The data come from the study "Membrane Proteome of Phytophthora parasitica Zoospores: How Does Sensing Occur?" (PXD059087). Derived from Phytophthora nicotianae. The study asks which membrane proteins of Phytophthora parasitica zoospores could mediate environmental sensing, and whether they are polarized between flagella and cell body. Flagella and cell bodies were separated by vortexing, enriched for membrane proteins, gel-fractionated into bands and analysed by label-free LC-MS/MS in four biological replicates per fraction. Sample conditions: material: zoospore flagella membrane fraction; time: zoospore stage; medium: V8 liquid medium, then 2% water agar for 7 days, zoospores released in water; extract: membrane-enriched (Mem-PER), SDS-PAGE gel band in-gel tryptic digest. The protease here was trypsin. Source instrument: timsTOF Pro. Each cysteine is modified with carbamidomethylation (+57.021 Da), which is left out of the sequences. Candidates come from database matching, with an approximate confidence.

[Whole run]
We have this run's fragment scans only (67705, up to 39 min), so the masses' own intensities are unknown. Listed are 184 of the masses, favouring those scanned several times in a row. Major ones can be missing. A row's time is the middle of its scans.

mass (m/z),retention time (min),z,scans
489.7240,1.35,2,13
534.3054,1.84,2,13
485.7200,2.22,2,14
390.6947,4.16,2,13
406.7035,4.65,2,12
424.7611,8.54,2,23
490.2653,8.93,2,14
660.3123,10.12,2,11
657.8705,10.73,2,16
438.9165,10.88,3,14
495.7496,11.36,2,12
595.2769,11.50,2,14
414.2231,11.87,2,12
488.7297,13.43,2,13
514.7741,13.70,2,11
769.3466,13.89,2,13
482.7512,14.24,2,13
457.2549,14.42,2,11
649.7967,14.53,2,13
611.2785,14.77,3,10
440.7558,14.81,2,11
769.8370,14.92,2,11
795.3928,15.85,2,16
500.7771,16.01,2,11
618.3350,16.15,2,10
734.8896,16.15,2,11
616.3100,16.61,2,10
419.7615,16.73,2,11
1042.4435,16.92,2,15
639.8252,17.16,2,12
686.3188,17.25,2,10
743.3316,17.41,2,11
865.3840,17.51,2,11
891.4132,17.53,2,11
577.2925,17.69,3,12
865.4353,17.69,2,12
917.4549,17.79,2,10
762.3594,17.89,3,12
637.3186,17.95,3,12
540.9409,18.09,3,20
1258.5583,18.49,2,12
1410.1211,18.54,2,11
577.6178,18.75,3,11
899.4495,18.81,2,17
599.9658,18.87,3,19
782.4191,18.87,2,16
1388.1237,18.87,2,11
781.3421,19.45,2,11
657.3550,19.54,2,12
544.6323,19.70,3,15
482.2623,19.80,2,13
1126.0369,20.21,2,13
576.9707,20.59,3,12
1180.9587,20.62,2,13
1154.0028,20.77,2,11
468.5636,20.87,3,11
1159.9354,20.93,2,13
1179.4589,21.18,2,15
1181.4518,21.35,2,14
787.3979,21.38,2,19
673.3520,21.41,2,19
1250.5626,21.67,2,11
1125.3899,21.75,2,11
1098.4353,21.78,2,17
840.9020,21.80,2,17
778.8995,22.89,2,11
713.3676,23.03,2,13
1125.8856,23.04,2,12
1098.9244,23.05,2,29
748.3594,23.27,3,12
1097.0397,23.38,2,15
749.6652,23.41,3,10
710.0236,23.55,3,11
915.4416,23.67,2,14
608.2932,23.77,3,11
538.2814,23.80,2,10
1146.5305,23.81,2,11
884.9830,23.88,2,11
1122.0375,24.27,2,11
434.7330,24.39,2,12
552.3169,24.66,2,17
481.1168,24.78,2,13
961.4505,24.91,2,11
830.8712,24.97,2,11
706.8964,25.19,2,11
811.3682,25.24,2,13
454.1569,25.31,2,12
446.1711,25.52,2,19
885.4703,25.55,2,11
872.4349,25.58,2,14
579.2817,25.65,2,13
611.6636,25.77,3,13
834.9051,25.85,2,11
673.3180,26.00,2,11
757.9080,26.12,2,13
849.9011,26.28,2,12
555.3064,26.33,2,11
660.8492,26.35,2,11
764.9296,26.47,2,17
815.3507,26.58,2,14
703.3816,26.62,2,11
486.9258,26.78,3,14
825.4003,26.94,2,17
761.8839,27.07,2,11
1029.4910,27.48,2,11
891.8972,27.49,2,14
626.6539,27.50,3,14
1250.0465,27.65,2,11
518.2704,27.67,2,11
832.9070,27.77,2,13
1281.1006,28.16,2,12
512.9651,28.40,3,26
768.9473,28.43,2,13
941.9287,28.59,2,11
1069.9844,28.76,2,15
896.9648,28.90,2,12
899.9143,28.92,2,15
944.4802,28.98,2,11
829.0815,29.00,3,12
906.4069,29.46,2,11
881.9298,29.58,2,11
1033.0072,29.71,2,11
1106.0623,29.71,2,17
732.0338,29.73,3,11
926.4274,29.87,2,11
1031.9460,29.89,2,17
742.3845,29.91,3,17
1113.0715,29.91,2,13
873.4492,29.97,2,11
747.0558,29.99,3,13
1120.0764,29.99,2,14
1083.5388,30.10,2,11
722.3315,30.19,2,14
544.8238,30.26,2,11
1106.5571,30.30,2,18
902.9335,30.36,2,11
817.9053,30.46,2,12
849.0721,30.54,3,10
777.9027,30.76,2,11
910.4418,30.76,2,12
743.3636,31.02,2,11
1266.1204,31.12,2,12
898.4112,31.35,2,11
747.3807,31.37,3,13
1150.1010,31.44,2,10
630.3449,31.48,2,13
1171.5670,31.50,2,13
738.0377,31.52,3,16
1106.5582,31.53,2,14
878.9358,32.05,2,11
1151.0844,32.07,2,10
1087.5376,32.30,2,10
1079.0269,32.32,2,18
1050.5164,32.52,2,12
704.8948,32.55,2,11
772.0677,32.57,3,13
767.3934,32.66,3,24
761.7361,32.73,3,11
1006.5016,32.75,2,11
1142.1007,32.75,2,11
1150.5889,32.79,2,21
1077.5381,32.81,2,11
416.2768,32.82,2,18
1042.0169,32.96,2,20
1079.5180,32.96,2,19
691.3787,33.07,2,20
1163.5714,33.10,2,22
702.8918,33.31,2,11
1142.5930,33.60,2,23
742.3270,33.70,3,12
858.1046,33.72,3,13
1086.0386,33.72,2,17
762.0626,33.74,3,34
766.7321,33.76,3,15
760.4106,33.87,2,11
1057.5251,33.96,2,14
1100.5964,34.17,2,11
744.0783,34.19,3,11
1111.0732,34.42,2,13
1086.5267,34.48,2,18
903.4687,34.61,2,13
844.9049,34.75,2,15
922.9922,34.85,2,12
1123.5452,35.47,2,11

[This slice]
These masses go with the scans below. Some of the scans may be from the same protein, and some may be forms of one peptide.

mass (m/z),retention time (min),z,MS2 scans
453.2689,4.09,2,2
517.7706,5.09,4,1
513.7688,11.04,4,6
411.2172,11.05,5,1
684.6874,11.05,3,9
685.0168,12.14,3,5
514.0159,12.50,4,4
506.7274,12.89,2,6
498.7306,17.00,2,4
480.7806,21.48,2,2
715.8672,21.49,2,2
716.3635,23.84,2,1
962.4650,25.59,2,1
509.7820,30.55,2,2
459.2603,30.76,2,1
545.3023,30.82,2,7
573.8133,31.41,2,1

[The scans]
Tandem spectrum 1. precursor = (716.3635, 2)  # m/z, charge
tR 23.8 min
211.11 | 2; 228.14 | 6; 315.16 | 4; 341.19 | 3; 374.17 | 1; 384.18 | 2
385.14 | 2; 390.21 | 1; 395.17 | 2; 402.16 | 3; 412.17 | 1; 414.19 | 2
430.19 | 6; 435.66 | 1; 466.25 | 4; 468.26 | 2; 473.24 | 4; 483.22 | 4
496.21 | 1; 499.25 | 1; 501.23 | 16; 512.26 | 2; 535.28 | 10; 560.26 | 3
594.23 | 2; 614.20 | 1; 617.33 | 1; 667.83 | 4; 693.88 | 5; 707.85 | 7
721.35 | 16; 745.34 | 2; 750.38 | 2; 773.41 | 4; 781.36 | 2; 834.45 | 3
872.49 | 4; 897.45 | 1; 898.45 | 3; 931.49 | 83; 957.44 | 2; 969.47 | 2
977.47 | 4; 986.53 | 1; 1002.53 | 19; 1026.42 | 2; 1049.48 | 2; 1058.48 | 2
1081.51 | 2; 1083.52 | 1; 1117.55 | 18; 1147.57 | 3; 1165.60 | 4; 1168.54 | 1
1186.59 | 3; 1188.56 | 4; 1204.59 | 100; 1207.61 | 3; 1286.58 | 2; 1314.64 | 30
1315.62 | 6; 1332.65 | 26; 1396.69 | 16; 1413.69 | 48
First choice: VQSDAPLWN[+0.9840]ATTK (prob. 0.95)
Ions assigned: 315.16 (b3), 402.16 (int(QSDA)), 430.19 (b4), 466.25 (y8^2), 473.24 (a5), 483.22 (b5-H2O), 501.23 (b5), 512.26 (int(PLWN[+0.9840])), 535.28 (y5), 707.85 (p-NH3^2), 721.35 (y6), 834.45 (y7), 897.45 (b8), 931.49 (y8), 1002.53 (y9), 1083.52 (b10), 1117.55 (y10), 1186.59 (y11-H2O), 1204.59 (y11), 1314.64 (y12-H2O), 1315.62 (y12-NH3), 1332.65 (y12)

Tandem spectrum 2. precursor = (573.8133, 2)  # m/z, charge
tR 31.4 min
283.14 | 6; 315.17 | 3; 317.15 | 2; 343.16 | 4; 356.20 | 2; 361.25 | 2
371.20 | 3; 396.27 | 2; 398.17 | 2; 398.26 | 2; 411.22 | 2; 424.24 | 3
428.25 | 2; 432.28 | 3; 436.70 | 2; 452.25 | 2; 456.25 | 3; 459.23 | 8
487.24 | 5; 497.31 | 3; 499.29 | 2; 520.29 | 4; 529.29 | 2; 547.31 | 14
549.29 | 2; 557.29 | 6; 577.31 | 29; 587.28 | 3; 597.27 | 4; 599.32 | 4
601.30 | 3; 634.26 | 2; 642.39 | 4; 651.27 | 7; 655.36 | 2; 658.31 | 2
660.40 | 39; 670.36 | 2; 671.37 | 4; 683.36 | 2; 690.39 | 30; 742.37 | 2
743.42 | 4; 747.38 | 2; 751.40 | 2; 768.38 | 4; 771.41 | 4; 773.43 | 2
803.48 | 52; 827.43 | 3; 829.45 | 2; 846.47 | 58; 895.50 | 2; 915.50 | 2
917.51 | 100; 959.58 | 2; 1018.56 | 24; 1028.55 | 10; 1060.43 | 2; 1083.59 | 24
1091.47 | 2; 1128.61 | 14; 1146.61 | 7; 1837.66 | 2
First choice: GATAWIDALTK (prob. 0.99)
Ions assigned: 283.14 (b4-H2O), 361.25 (y3), 432.28 (y4), 487.24 (b5), 547.31 (y5), 642.39 (y6-H2O), 660.40 (y6), 768.38 (b8-H2O), 829.45 (y7-NH3), 846.47 (y7), 917.51 (y8), 1018.56 (y9), 1146.61 (p)

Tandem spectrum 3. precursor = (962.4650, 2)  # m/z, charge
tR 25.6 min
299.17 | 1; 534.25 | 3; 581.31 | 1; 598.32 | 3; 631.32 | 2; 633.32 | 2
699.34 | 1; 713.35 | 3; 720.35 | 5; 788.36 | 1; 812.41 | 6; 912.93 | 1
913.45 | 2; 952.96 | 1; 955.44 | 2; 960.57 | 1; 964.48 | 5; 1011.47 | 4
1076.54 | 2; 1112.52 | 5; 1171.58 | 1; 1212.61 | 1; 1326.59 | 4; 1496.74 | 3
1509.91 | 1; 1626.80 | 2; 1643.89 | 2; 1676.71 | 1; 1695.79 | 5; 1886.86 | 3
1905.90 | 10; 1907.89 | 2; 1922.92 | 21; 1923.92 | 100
First choice: VQAEGIDVTYQSVACQR (prob. 0.99)
Ions assigned: 299.17 (b3), 534.25 (y4), 598.32 (b6), 633.32 (y5), 713.35 (b7), 720.35 (y6), 812.41 (b8), 912.93 (y16^2), 913.45 (b9), 1011.47 (y8), 1076.54 (b10), 1112.52 (y9), 1326.59 (y11), 1496.74 (y13), 1923.92 (p)

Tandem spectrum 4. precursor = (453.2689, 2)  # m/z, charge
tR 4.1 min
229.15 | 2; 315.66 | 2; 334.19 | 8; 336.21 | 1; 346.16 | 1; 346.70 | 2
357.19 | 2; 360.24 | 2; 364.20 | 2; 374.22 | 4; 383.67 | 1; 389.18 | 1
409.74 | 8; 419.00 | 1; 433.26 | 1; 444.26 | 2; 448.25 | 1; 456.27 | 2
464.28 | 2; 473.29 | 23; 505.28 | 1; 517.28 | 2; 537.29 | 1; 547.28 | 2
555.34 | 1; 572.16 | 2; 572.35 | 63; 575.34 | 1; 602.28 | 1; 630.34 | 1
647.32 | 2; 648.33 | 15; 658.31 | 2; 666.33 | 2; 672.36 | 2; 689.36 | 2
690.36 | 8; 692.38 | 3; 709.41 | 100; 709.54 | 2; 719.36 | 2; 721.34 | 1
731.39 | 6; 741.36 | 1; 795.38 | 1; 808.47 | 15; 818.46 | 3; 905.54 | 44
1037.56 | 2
First choice: PVHVVQAR (prob. 0.99)
Ions assigned: 334.19 (b3), 336.21 (int(VHV)), 346.70 (y6-NH3^2), 357.19 (y3-NH3), 374.22 (y3), 433.26 (b4), 444.26 (p-H2O^2), 473.29 (y4), 572.35 (y5), 692.38 (y6-NH3), 709.41 (y6), 808.47 (y7), 905.54 (p)

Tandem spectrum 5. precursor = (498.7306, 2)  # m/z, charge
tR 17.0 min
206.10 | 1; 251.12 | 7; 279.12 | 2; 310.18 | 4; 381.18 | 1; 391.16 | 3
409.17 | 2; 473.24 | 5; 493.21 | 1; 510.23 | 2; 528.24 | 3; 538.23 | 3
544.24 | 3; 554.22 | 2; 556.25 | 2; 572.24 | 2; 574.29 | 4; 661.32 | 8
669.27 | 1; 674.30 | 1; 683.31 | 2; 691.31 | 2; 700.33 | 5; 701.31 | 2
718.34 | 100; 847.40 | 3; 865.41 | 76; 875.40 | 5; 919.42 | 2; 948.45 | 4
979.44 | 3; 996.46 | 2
First choice: MFGSTYYK (prob. 0.99)
Ions assigned: 251.12 (a2), 279.12 (b2), 310.18 (y2), 409.17 (int(GSTY)), 473.24 (y3), 574.29 (y4), 661.32 (y5), 669.27 (b6-H2O), 700.33 (y6-H2O), 701.31 (y6-NH3), 718.34 (y6), 847.40 (y7-H2O), 865.41 (y7), 996.46 (p)

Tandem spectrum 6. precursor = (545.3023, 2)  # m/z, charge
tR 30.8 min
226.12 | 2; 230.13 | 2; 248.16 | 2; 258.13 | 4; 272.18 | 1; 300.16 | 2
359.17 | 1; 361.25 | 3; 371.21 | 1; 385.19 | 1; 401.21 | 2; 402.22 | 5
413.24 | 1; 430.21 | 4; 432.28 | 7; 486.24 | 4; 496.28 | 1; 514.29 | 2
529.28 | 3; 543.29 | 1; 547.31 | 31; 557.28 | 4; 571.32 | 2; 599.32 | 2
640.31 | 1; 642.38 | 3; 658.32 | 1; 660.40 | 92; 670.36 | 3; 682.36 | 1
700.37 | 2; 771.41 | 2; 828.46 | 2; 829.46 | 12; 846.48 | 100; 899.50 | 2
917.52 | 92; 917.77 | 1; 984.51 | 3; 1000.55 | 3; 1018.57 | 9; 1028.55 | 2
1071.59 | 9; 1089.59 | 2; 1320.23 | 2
Relative to scan 2, the neutral mass is about 57.02 Da lighter. Shared peaks include that scan's y3, y4, y5, y6, y7, y8 and y9. Shifted by that mass: that scan's b5 to 430.21 (b4 here).
First choice: ATAWIDALTK (prob. 0.99)
Ions assigned: 226.12 (b3-H2O), 248.16 (y2), 258.13 (int(AW)), 300.16 (int(IDA)), 359.17 (int(TAW)), 361.25 (y3), 371.21 (int(AWI)), 402.22 (a4), 430.21 (b4), 432.28 (y4), 486.24 (int(AWID)), 543.29 (b5), 547.31 (y5), 640.31 (b6-H2O), 642.38 (y6-H2O), 658.32 (b6), 660.40 (y6), 828.46 (y7-H2O), 846.48 (y7), 899.50 (y8-H2O), 917.52 (y8), 1000.55 (y9-H2O), 1018.57 (y9), 1089.59 (p)

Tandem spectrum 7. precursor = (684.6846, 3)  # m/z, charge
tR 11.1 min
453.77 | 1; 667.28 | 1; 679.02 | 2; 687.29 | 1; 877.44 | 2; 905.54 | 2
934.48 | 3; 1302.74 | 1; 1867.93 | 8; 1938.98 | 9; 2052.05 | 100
First choice: IANSDSYHMKPVHVVQAR (prob. 0.60)
Ions assigned: 679.02 (p-NH3^3), 877.44 (y15^2), 905.54 (y8), 934.48 (y16^2), 1867.93 (y16), 1938.98 (y17), 2052.05 (p)

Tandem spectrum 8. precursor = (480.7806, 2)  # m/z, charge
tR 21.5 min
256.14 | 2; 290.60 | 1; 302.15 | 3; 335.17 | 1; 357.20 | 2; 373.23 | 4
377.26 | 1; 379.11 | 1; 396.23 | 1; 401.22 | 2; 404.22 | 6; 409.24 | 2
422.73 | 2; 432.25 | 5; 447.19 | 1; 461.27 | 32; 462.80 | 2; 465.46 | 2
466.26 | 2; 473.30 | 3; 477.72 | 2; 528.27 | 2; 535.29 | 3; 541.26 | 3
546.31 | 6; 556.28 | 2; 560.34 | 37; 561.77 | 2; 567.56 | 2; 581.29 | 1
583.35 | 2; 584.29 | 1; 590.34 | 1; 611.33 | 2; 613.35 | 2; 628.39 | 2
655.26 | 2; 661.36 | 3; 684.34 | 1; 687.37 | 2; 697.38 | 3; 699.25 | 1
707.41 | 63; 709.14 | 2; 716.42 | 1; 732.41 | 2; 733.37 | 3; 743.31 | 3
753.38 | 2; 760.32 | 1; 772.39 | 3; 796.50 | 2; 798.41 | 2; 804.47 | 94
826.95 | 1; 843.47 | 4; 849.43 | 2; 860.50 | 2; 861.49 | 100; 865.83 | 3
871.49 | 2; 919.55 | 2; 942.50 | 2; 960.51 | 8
First choice: VGPFVGGSLK (prob. 0.99)
Ions assigned: 302.15 (int(GPF)), 373.23 (a4), 401.22 (b4), 422.73 (y9-NH3^2), 461.27 (y5), 560.34 (y6), 707.41 (y7), 804.47 (y8), 843.47 (y9-H2O), 861.49 (y9)

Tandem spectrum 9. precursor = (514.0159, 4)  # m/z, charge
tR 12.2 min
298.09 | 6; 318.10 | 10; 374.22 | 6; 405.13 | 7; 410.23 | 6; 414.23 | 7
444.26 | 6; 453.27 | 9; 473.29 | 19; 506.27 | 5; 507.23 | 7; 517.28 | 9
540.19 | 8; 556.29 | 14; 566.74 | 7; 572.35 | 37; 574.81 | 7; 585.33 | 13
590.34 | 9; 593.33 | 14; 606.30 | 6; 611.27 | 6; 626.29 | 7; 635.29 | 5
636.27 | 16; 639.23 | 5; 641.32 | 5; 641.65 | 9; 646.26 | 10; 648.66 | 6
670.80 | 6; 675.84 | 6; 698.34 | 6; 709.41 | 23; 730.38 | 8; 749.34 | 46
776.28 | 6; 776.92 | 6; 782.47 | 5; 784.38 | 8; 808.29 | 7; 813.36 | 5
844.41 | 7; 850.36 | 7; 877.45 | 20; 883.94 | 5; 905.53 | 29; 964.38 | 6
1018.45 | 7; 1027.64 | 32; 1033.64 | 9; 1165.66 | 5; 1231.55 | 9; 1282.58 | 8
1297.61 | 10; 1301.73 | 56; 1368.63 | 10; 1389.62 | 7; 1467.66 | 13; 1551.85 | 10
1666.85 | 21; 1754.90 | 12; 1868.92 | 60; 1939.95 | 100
Compared with scan 4, this peptide measures about 1147.51 Da heavier. The peaks in common include scan 4's y3, y4, y5 and y6.
First choice: IAN[+0.9840]SDSYHMKPVHVVQAR (prob. 0.65); else IANSDSYHMKPVHVVQAR via the M+1 peak (prob. 0.30)
The extra dalton could be deamidation or an isotope peak.
Ions assigned under the best match: 374.22 (y3), 405.13 (int(N[+0.9840]SDS)), 453.27 (y8^2), 473.29 (y4), 556.29 (y14^3), 572.35 (y5), 709.41 (y6), 877.45 (y15^2), 905.53 (y8), 1033.64 (y9), 1301.73 (y11), 1551.85 (y13), 1666.85 (y14), 1868.92 (y16), 1939.95 (y17)

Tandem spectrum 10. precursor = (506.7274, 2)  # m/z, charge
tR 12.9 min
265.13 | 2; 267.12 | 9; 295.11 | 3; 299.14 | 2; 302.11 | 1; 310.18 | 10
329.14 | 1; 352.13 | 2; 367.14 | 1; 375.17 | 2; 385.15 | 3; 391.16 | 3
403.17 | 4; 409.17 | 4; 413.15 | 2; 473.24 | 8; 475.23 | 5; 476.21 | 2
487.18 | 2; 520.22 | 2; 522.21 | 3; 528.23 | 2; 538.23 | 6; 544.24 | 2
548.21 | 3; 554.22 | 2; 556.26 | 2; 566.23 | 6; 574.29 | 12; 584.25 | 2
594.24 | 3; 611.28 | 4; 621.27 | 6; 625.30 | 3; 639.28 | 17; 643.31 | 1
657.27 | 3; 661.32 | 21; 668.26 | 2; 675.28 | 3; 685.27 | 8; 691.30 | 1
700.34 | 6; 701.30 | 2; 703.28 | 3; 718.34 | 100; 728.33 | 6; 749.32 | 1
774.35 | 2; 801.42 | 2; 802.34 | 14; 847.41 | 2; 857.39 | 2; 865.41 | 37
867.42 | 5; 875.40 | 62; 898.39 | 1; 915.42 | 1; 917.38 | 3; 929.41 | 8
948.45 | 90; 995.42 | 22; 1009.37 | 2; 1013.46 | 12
Relative to scan 5, this peptide measures about 15.99 Da heavier. Shared peaks include scan 5's y2, y3, y4, y5, y6 and y7. Shifted by that mass: that scan's b2 to 295.11.
First choice: M[+15.9949]FGSTYYK (prob. 0.99)
Ions assigned: 267.12 (a2), 295.11 (b2), 310.18 (y2), 352.13 (b3), 375.17 (b4-CH4SO), 409.17 (int(GSTY)), 473.24 (y3), 476.21 (b5-CH4SO), 522.21 (b5-H2O), 574.29 (y4), 639.28 (b6-CH4SO), 643.31 (y5-H2O), 661.32 (y5), 685.27 (b6-H2O), 700.34 (y6-H2O), 703.28 (b6), 718.34 (y6), 802.34 (b7-CH4SO), 847.41 (y7-H2O), 865.41 (y7)

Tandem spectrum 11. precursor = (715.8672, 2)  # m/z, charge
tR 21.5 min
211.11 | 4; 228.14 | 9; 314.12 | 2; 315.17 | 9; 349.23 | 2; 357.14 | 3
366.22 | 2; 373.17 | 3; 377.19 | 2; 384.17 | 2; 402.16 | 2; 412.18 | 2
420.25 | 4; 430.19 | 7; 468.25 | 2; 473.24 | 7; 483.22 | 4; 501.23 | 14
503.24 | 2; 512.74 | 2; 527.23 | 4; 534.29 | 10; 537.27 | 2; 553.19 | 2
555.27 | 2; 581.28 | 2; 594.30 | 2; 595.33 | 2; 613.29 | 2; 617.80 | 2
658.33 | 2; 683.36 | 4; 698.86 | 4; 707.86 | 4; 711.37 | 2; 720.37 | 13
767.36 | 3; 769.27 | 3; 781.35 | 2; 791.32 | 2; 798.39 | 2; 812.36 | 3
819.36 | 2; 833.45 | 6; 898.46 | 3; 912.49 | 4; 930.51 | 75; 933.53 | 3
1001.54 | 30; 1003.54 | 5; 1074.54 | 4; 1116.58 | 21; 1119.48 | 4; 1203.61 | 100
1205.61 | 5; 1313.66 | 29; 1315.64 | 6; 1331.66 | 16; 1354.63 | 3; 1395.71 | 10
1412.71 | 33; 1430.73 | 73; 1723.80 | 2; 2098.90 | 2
Relative to scan 1, the neutral mass is about 0.99 Da lighter. Recurring here: scan 1's b4 and b5. Shifted by that mass: scan 1's y5 to 534.29, y6 to 720.37, y7 to 833.45, y8 to 930.51, y9 to 1001.54.
First choice: VQSDAPLWNATTK (prob. 0.99)
Ions assigned: 211.11 (b2-NH3), 228.14 (b2), 402.16 (int(QSDA)), 412.18 (b4-H2O), 420.25 (y4), 430.19 (b4), 473.24 (a5), 483.22 (b5-H2O), 501.23 (b5), 534.29 (y5), 711.37 (b7), 720.37 (y6), 833.45 (y7), 912.49 (y8-H2O), 930.51 (y8), 1001.54 (y9), 1116.58 (y10), 1203.61 (y11), 1313.66 (y12-H2O), 1331.66 (y12), 1430.73 (p)

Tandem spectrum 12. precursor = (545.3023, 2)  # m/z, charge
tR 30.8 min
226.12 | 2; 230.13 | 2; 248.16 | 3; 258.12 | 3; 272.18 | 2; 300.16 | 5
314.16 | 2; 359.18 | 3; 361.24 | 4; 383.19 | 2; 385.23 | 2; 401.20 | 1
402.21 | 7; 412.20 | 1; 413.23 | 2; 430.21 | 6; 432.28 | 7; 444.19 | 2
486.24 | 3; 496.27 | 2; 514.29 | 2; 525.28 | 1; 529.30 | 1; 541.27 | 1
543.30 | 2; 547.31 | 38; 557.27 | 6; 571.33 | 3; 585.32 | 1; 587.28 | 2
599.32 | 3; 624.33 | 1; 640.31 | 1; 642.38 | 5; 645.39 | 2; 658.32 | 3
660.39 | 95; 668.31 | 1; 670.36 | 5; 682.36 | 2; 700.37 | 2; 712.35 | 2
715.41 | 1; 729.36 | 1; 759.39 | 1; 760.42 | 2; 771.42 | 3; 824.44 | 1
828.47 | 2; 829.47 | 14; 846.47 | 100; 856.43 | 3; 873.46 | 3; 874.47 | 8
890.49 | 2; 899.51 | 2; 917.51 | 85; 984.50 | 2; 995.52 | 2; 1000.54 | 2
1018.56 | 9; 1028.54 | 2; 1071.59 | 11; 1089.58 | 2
The same precursor as scan 6 and at about the same time. Recurring here: that scan's y2, y3, y4, y5, y6, y7, y8 and y9.
First choice: ATAWIDALTK (prob. 0.99)
Ions assigned: 226.12 (b3-H2O), 248.16 (y2), 258.12 (int(AW)), 361.24 (y3), 402.21 (a4), 412.20 (b4-H2O), 430.21 (b4), 432.28 (y4), 486.24 (int(AWID)), 525.28 (b5-H2O), 529.30 (y5-H2O), 543.30 (b5), 547.31 (y5), 640.31 (b6-H2O), 642.38 (y6-H2O), 658.32 (b6), 660.39 (y6), 729.36 (b7), 824.44 (b8-H2O), 828.47 (y7-H2O), 846.47 (y7), 899.51 (y8-H2O), 917.51 (y8), 1000.54 (y9-H2O), 1018.56 (y9)

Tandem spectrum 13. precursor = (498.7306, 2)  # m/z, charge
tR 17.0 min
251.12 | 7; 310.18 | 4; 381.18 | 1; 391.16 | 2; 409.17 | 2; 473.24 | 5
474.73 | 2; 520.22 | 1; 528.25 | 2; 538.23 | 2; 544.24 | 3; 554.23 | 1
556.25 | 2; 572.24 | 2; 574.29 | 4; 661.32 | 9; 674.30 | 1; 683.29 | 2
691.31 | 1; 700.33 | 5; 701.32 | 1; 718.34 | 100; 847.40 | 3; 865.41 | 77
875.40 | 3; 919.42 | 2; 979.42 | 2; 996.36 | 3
Same precursor as scan 5 and at about the same time. Shared peaks include that scan's y2, y3, y4, y5, y6 and y7.
First choice: MFGSTYYK (prob. 0.99)
Ions assigned: 251.12 (a2), 310.18 (y2), 409.17 (int(GSTY)), 473.24 (y3), 574.29 (y4), 661.32 (y5), 700.33 (y6-H2O), 701.32 (y6-NH3), 718.34 (y6), 847.40 (y7-H2O), 865.41 (y7)

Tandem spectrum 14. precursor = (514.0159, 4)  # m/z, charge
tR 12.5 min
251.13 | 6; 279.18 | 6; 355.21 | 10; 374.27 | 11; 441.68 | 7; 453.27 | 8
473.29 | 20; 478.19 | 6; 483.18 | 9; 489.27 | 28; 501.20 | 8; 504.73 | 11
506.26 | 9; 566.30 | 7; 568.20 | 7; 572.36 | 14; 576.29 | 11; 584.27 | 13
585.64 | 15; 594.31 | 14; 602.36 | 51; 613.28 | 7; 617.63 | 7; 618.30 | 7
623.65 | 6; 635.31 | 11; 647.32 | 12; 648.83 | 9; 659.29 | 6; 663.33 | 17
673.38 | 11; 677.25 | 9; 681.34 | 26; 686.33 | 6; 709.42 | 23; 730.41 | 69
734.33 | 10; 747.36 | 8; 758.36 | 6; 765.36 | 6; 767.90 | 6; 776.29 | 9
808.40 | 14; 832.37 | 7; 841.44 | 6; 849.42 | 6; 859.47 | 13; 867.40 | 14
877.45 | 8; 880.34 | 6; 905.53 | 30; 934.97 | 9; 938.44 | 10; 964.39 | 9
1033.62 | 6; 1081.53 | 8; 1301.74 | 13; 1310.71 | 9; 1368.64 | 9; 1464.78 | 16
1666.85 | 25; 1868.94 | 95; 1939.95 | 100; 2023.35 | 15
Relative to scan 4, this peptide measures about 1147.51 Da heavier. The peaks in common include scan 4's y4, y5 and y6.
First choice: IAN[+0.9840]SDSYHMKPVHVVQAR (prob. 0.85); else IANSDSYHMKPVHVVQAR via the M+1 peak (prob. 0.10)
The extra dalton could be deamidation or an isotope peak.
Ions assigned under the best match: 355.21 (y6^2), 453.27 (y8^2), 473.29 (y4), 572.36 (y5), 623.65 (y16^3), 647.32 (y17^3), 709.42 (y6), 767.90 (y13-NH3^2), 877.45 (y15^2), 905.53 (y8), 934.97 (y16^2), 1033.62 (y9), 1301.74 (y11), 1464.78 (y12), 1666.85 (y14), 1868.94 (y16), 1939.95 (y17)

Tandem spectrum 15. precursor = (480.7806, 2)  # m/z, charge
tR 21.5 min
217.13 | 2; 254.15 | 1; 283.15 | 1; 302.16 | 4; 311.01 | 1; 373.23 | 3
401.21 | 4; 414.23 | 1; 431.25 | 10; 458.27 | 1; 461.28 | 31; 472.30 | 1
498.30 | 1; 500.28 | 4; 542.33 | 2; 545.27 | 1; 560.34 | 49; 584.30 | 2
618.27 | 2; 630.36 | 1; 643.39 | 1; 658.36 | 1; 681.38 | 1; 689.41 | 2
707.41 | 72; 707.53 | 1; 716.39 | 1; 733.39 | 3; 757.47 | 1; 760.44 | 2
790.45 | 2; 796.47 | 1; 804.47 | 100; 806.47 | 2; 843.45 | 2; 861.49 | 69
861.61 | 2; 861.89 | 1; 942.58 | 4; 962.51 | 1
The same precursor as scan 8 and at about the same time. Recurring here: scan 8's y5, y6, y7, y8 and y9.
First choice: VGPFVGGSLK (prob. 0.99)
Ions assigned: 254.15 (b3), 431.25 (y9^2), 461.28 (y5), 542.33 (y6-H2O), 560.34 (y6), 707.41 (y7), 804.47 (y8), 861.49 (y9)

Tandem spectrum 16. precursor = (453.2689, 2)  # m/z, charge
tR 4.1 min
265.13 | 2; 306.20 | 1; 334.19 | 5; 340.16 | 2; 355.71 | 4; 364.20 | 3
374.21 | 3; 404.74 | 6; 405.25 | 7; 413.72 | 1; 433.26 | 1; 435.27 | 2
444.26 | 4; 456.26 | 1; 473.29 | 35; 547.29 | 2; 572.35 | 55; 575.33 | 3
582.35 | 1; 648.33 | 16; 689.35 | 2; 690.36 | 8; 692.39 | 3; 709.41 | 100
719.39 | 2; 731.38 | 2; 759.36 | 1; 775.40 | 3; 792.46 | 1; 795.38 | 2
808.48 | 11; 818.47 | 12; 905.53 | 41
The same precursor as scan 4 and at about the same time. Shared peaks include scan 4's b4, y3, y4, y5, y6 and y7.
First choice: PVHVVQAR (prob. 0.99)
Ions assigned: 374.21 (y3), 404.74 (y7^2), 433.26 (b4), 435.27 (int(VHVV)), 444.26 (p-H2O^2), 456.26 (y4-NH3), 473.29 (y4), 572.35 (y5), 692.39 (y6-NH3), 709.41 (y6), 808.48 (y7), 905.53 (p)

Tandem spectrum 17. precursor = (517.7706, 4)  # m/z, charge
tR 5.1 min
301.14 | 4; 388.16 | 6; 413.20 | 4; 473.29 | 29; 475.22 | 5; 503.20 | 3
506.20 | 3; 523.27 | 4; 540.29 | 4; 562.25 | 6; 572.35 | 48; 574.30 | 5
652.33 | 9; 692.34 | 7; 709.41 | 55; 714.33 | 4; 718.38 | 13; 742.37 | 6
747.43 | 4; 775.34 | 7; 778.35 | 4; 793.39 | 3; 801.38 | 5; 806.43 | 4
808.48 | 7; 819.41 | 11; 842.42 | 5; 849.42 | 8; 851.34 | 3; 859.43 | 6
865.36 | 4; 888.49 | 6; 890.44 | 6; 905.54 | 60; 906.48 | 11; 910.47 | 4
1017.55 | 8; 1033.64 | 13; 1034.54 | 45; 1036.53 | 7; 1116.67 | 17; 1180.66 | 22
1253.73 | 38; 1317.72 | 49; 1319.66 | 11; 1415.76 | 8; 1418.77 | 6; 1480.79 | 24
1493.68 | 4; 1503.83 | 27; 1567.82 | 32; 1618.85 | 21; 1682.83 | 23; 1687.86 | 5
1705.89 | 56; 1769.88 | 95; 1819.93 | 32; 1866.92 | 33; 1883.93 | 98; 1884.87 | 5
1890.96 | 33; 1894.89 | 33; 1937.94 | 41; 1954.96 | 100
Relative to scan 14, the neutral mass is about 15.02 Da heavier. Shared peaks include scan 14's y4, y5, y6, y8 and y9. Shifted by that mass, divided by the ion's charge: that scan's y16 to 1883.93, y17 to 1954.96, y17^3 to 652.33.
First choice: IANSDSYHM[+15.9949]KPVHVVQAR (prob. 0.99)
Ions assigned: 413.20 (int(HM[+15.9949]K)), 473.29 (y4), 572.35 (y5), 652.33 (y17^3), 709.41 (y6), 808.48 (y7), 905.54 (y8), 1033.64 (y9), 1116.67 (y10-CH4SO), 1180.66 (y10), 1253.73 (y11-CH4SO), 1317.72 (y11), 1480.79 (y12), 1503.83 (y13-CH4SO), 1567.82 (y13), 1618.85 (y14-CH4SO), 1682.83 (y14), 1705.89 (y15-CH4SO), 1769.88 (y15), 1819.93 (y16-CH4SO), 1883.93 (y16), 1890.96 (y17-CH4SO), 1937.94 (y17-NH3), 1954.96 (y17)

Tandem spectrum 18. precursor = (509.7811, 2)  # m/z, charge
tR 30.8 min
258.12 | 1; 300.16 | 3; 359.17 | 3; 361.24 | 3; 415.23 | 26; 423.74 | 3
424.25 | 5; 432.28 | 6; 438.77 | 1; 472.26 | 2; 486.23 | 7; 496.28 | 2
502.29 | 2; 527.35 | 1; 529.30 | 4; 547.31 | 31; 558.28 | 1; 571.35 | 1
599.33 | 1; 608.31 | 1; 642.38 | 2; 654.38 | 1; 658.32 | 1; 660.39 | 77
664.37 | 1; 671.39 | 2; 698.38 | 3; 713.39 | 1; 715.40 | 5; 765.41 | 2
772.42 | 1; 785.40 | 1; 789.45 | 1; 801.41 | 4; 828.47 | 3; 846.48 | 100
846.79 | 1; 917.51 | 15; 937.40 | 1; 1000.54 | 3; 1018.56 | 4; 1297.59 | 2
Against scan 6, the neutral mass is about 71.04 Da lighter. Recurring here: scan 6's y3, y4, y5, y6, y7 and y8. Moved by the same mass: that scan's b4 to 359.17 (b3 here), b5 to 472.26 (b4 here).
First choice: TAWIDALTK (prob. 0.99)
Ions assigned: 258.12 (int(AW)), 359.17 (b3), 361.24 (y3), 415.23 (y7-NH3^2), 423.74 (y7^2), 432.28 (y4), 472.26 (b4), 486.23 (int(AWID)), 529.30 (y5-H2O), 547.31 (y5), 642.38 (y6-H2O), 658.32 (b6), 660.39 (y6), 828.47 (y7-H2O), 846.48 (y7), 917.51 (y8), 1018.56 (p)

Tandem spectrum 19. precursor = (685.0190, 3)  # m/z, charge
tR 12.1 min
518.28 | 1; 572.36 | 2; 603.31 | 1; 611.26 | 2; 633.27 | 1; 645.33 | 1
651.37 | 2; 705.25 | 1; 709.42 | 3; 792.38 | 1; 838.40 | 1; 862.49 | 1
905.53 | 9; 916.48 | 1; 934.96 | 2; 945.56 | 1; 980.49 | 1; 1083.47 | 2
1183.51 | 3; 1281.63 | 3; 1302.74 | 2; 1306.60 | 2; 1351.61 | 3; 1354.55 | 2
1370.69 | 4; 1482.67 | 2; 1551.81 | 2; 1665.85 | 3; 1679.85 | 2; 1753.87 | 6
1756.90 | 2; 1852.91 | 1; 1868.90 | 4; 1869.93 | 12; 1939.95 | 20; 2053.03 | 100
The same neutral mass as scan 14, in a different charge state and at about the same time. Shared peaks include that scan's y5, y6, y8, y16, y16^2 and y17.
First choice: IAN[+0.9840]SDSYHMKPVHVVQAR (prob. 0.90)
Ions assigned: 572.36 (y5), 651.37 (y11^2), 709.42 (y6), 905.53 (y8), 934.96 (y16^2), 1551.81 (y13), 1679.85 (b15), 1753.87 (y15), 1868.90 (y16), 1939.95 (y17), 2053.03 (p)

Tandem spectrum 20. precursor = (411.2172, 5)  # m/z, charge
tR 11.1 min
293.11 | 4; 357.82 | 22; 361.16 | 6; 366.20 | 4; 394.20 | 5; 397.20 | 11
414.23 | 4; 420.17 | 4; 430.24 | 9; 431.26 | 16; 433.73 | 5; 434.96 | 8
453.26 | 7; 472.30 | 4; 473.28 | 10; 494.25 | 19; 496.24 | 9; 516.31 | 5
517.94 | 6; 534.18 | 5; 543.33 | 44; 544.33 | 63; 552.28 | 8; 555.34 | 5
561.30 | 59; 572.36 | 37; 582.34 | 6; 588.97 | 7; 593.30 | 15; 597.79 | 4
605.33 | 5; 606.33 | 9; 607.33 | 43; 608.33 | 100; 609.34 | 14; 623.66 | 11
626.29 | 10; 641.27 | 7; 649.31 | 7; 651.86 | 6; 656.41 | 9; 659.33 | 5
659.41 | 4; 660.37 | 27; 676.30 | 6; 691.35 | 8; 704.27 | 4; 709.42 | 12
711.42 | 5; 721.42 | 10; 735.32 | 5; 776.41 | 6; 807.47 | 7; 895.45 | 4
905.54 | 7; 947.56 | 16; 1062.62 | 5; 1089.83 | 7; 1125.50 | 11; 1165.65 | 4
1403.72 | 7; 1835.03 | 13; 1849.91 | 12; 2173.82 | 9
Compared with scan 14, this peptide measures about 0.98 Da lighter. Recurring here: scan 14's y4, y5, y6, y8 and y8^2.
First choice: IANSDSYHMKPVHVVQAR (prob. 0.90)
Ions assigned: 453.26 (y8^2), 473.28 (y4), 494.25 (b13^3), 517.94 (y13^3), 555.34 (y5-NH3), 572.36 (y5), 709.42 (y6), 776.41 (y13^2), 895.45 (b16-NH3^2), 905.54 (y8), 1849.91 (y16-H2O)

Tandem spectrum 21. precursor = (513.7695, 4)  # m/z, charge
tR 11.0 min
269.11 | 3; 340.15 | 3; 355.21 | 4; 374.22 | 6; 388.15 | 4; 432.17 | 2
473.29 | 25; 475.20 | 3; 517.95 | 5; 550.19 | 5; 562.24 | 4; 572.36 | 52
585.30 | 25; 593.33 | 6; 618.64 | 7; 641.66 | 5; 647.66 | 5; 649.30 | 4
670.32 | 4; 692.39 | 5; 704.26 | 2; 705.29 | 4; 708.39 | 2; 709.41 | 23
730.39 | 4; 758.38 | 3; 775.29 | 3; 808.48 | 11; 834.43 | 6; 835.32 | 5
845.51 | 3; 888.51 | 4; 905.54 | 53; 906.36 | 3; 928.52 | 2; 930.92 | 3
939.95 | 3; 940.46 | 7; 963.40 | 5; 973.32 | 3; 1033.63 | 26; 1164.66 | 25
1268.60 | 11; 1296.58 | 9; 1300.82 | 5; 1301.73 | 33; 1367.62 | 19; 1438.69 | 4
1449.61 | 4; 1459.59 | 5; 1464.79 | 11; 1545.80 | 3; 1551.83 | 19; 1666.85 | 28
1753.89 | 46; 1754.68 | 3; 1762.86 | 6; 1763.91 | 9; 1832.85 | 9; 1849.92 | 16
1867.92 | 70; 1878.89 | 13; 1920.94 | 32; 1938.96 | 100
The same neutral mass as scan 20, at another charge and at about the same time. Shared peaks include scan 20's y4, y5, y6, y8 and y13^3.
First choice: IANSDSYHMKPVHVVQAR (prob. 0.99)
Ions assigned: 269.11 (int(HM)), 355.21 (y6^2), 388.15 (int(ANSD)), 432.17 (int(YHM)), 473.29 (y4), 517.95 (y13^3), 572.36 (y5), 585.30 (y15^3), 692.39 (y6-NH3), 709.41 (y6), 808.48 (y7), 888.51 (y8-NH3), 905.54 (y8), 1033.63 (y9), 1164.66 (y10), 1301.73 (y11), 1464.79 (y12), 1551.83 (y13), 1666.85 (y14), 1753.89 (y15), 1849.92 (y16-H2O), 1867.92 (y16), 1920.94 (y17-H2O), 1938.96 (y17)

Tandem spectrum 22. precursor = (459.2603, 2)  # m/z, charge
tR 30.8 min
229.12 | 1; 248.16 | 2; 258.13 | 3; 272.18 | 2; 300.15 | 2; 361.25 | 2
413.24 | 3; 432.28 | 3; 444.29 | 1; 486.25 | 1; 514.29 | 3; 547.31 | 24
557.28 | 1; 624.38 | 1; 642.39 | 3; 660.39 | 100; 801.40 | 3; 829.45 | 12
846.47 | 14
Relative to scan 18, this peptide measures about 101.04 Da lighter. The peaks in common include scan 18's y3, y4, y5, y6 and y7. Moved by the same mass: that scan's b3 to 258.13 (b2 here), b6 to 557.28 (b5 here).
First choice: AWIDALTK (prob. 0.99)
Ions assigned: 229.12 (int(ID)), 248.16 (y2), 258.13 (b2), 300.15 (int(IDA)), 361.25 (y3), 413.24 (int(IDAL)), 432.28 (y4), 547.31 (y5), 557.28 (b5), 642.39 (y6-H2O), 660.39 (y6), 829.45 (y7-NH3), 846.47 (y7)

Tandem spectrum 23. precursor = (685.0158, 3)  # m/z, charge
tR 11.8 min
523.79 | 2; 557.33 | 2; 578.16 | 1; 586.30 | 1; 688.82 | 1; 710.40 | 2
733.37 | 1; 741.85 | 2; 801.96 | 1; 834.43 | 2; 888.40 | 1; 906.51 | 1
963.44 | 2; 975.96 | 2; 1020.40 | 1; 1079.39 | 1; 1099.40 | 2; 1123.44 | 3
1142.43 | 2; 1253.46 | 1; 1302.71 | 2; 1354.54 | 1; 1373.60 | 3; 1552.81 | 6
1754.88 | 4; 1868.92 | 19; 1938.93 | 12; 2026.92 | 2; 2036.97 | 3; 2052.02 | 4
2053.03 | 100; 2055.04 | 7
Relative to scan 21, this peptide measures about 0.98 Da heavier. Shifted by that mass: that scan's y6 to 710.40, y8 to 906.51, y11 to 1302.71, y13 to 1552.81, y15 to 1754.88.
First choice: IANSDSYHMKPVHVVQ[+0.9840]AR (prob. 0.85)
Ions assigned: 710.40 (y6), 834.43 (y14^2), 888.40 (b8), 906.51 (y8), 1302.71 (y11), 1552.81 (y13), 1754.88 (y15), 1868.92 (y16), 2053.03 (p)

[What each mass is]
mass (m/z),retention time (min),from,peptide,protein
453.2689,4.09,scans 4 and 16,PVHVVQAR,a variant or close relative of Secreted protein (A0A0W8CTG8)
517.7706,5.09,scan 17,IANSDSYHM[+15.9949]KPVHVVQAR,a variant or close relative of Secreted protein (A0A0W8CTG8)
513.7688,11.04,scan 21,IANSDSYHMKPVHVVQAR,a variant or close relative of Secreted protein (A0A0W8CTG8)
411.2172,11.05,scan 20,IANSDSYHMKPVHVVQAR,a variant or close relative of Secreted protein (A0A0W8CTG8)
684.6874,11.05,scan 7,IANSDSYHMKPVHVVQAR (uncertain),"a variant or close relative of Secreted protein (A0A0W8CTG8), if the peptide is right"
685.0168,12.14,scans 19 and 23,IAN[+0.9840]SDSYHMKPVHVVQAR,a variant or close relative of Secreted protein (A0A0W8CTG8)
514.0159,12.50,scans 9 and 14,IAN[+0.9840]SDSYHMKPVHVVQAR,a variant or close relative of Secreted protein (A0A0W8CTG8)
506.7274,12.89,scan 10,M[+15.9949]FGSTYYK,Secreted protein (A0A0W8CTG8)
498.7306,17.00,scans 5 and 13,MFGSTYYK,Secreted protein (A0A0W8CTG8)
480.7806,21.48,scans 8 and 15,VGPFVGGSLK,Secreted protein (A0A0W8CTG8)
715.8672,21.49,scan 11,VQSDAPLWNATTK,Secreted protein (A0A0W8CTG8)
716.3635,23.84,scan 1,VQSDAPLWN[+0.9840]ATTK,Secreted protein (A0A0W8CTG8)
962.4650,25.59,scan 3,VQAEGIDVTYQSVACQR,Secreted protein (A0A0W8CTG8)
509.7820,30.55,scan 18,TAWIDALTK,Secreted protein (A0A0W8CTG8)
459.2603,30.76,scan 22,AWIDALTK,Secreted protein (A0A0W8CTG8)
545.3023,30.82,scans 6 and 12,ATAWIDALTK,Secreted protein (A0A0W8CTG8)
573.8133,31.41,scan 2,GATAWIDALTK,Secreted protein (A0A0W8CTG8)

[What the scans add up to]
- Scans 1, 2, 3, 4, 5, 6, 8, 9, 10, 11, 12, 13, 14, 15, 16, 17, 18, 19, 20, 21, 22 and 23: 10 peptides of Secreted protein (AM587_10007727, A0A0W8CTG8) or of its close relatives. Scan 7 may belong here too.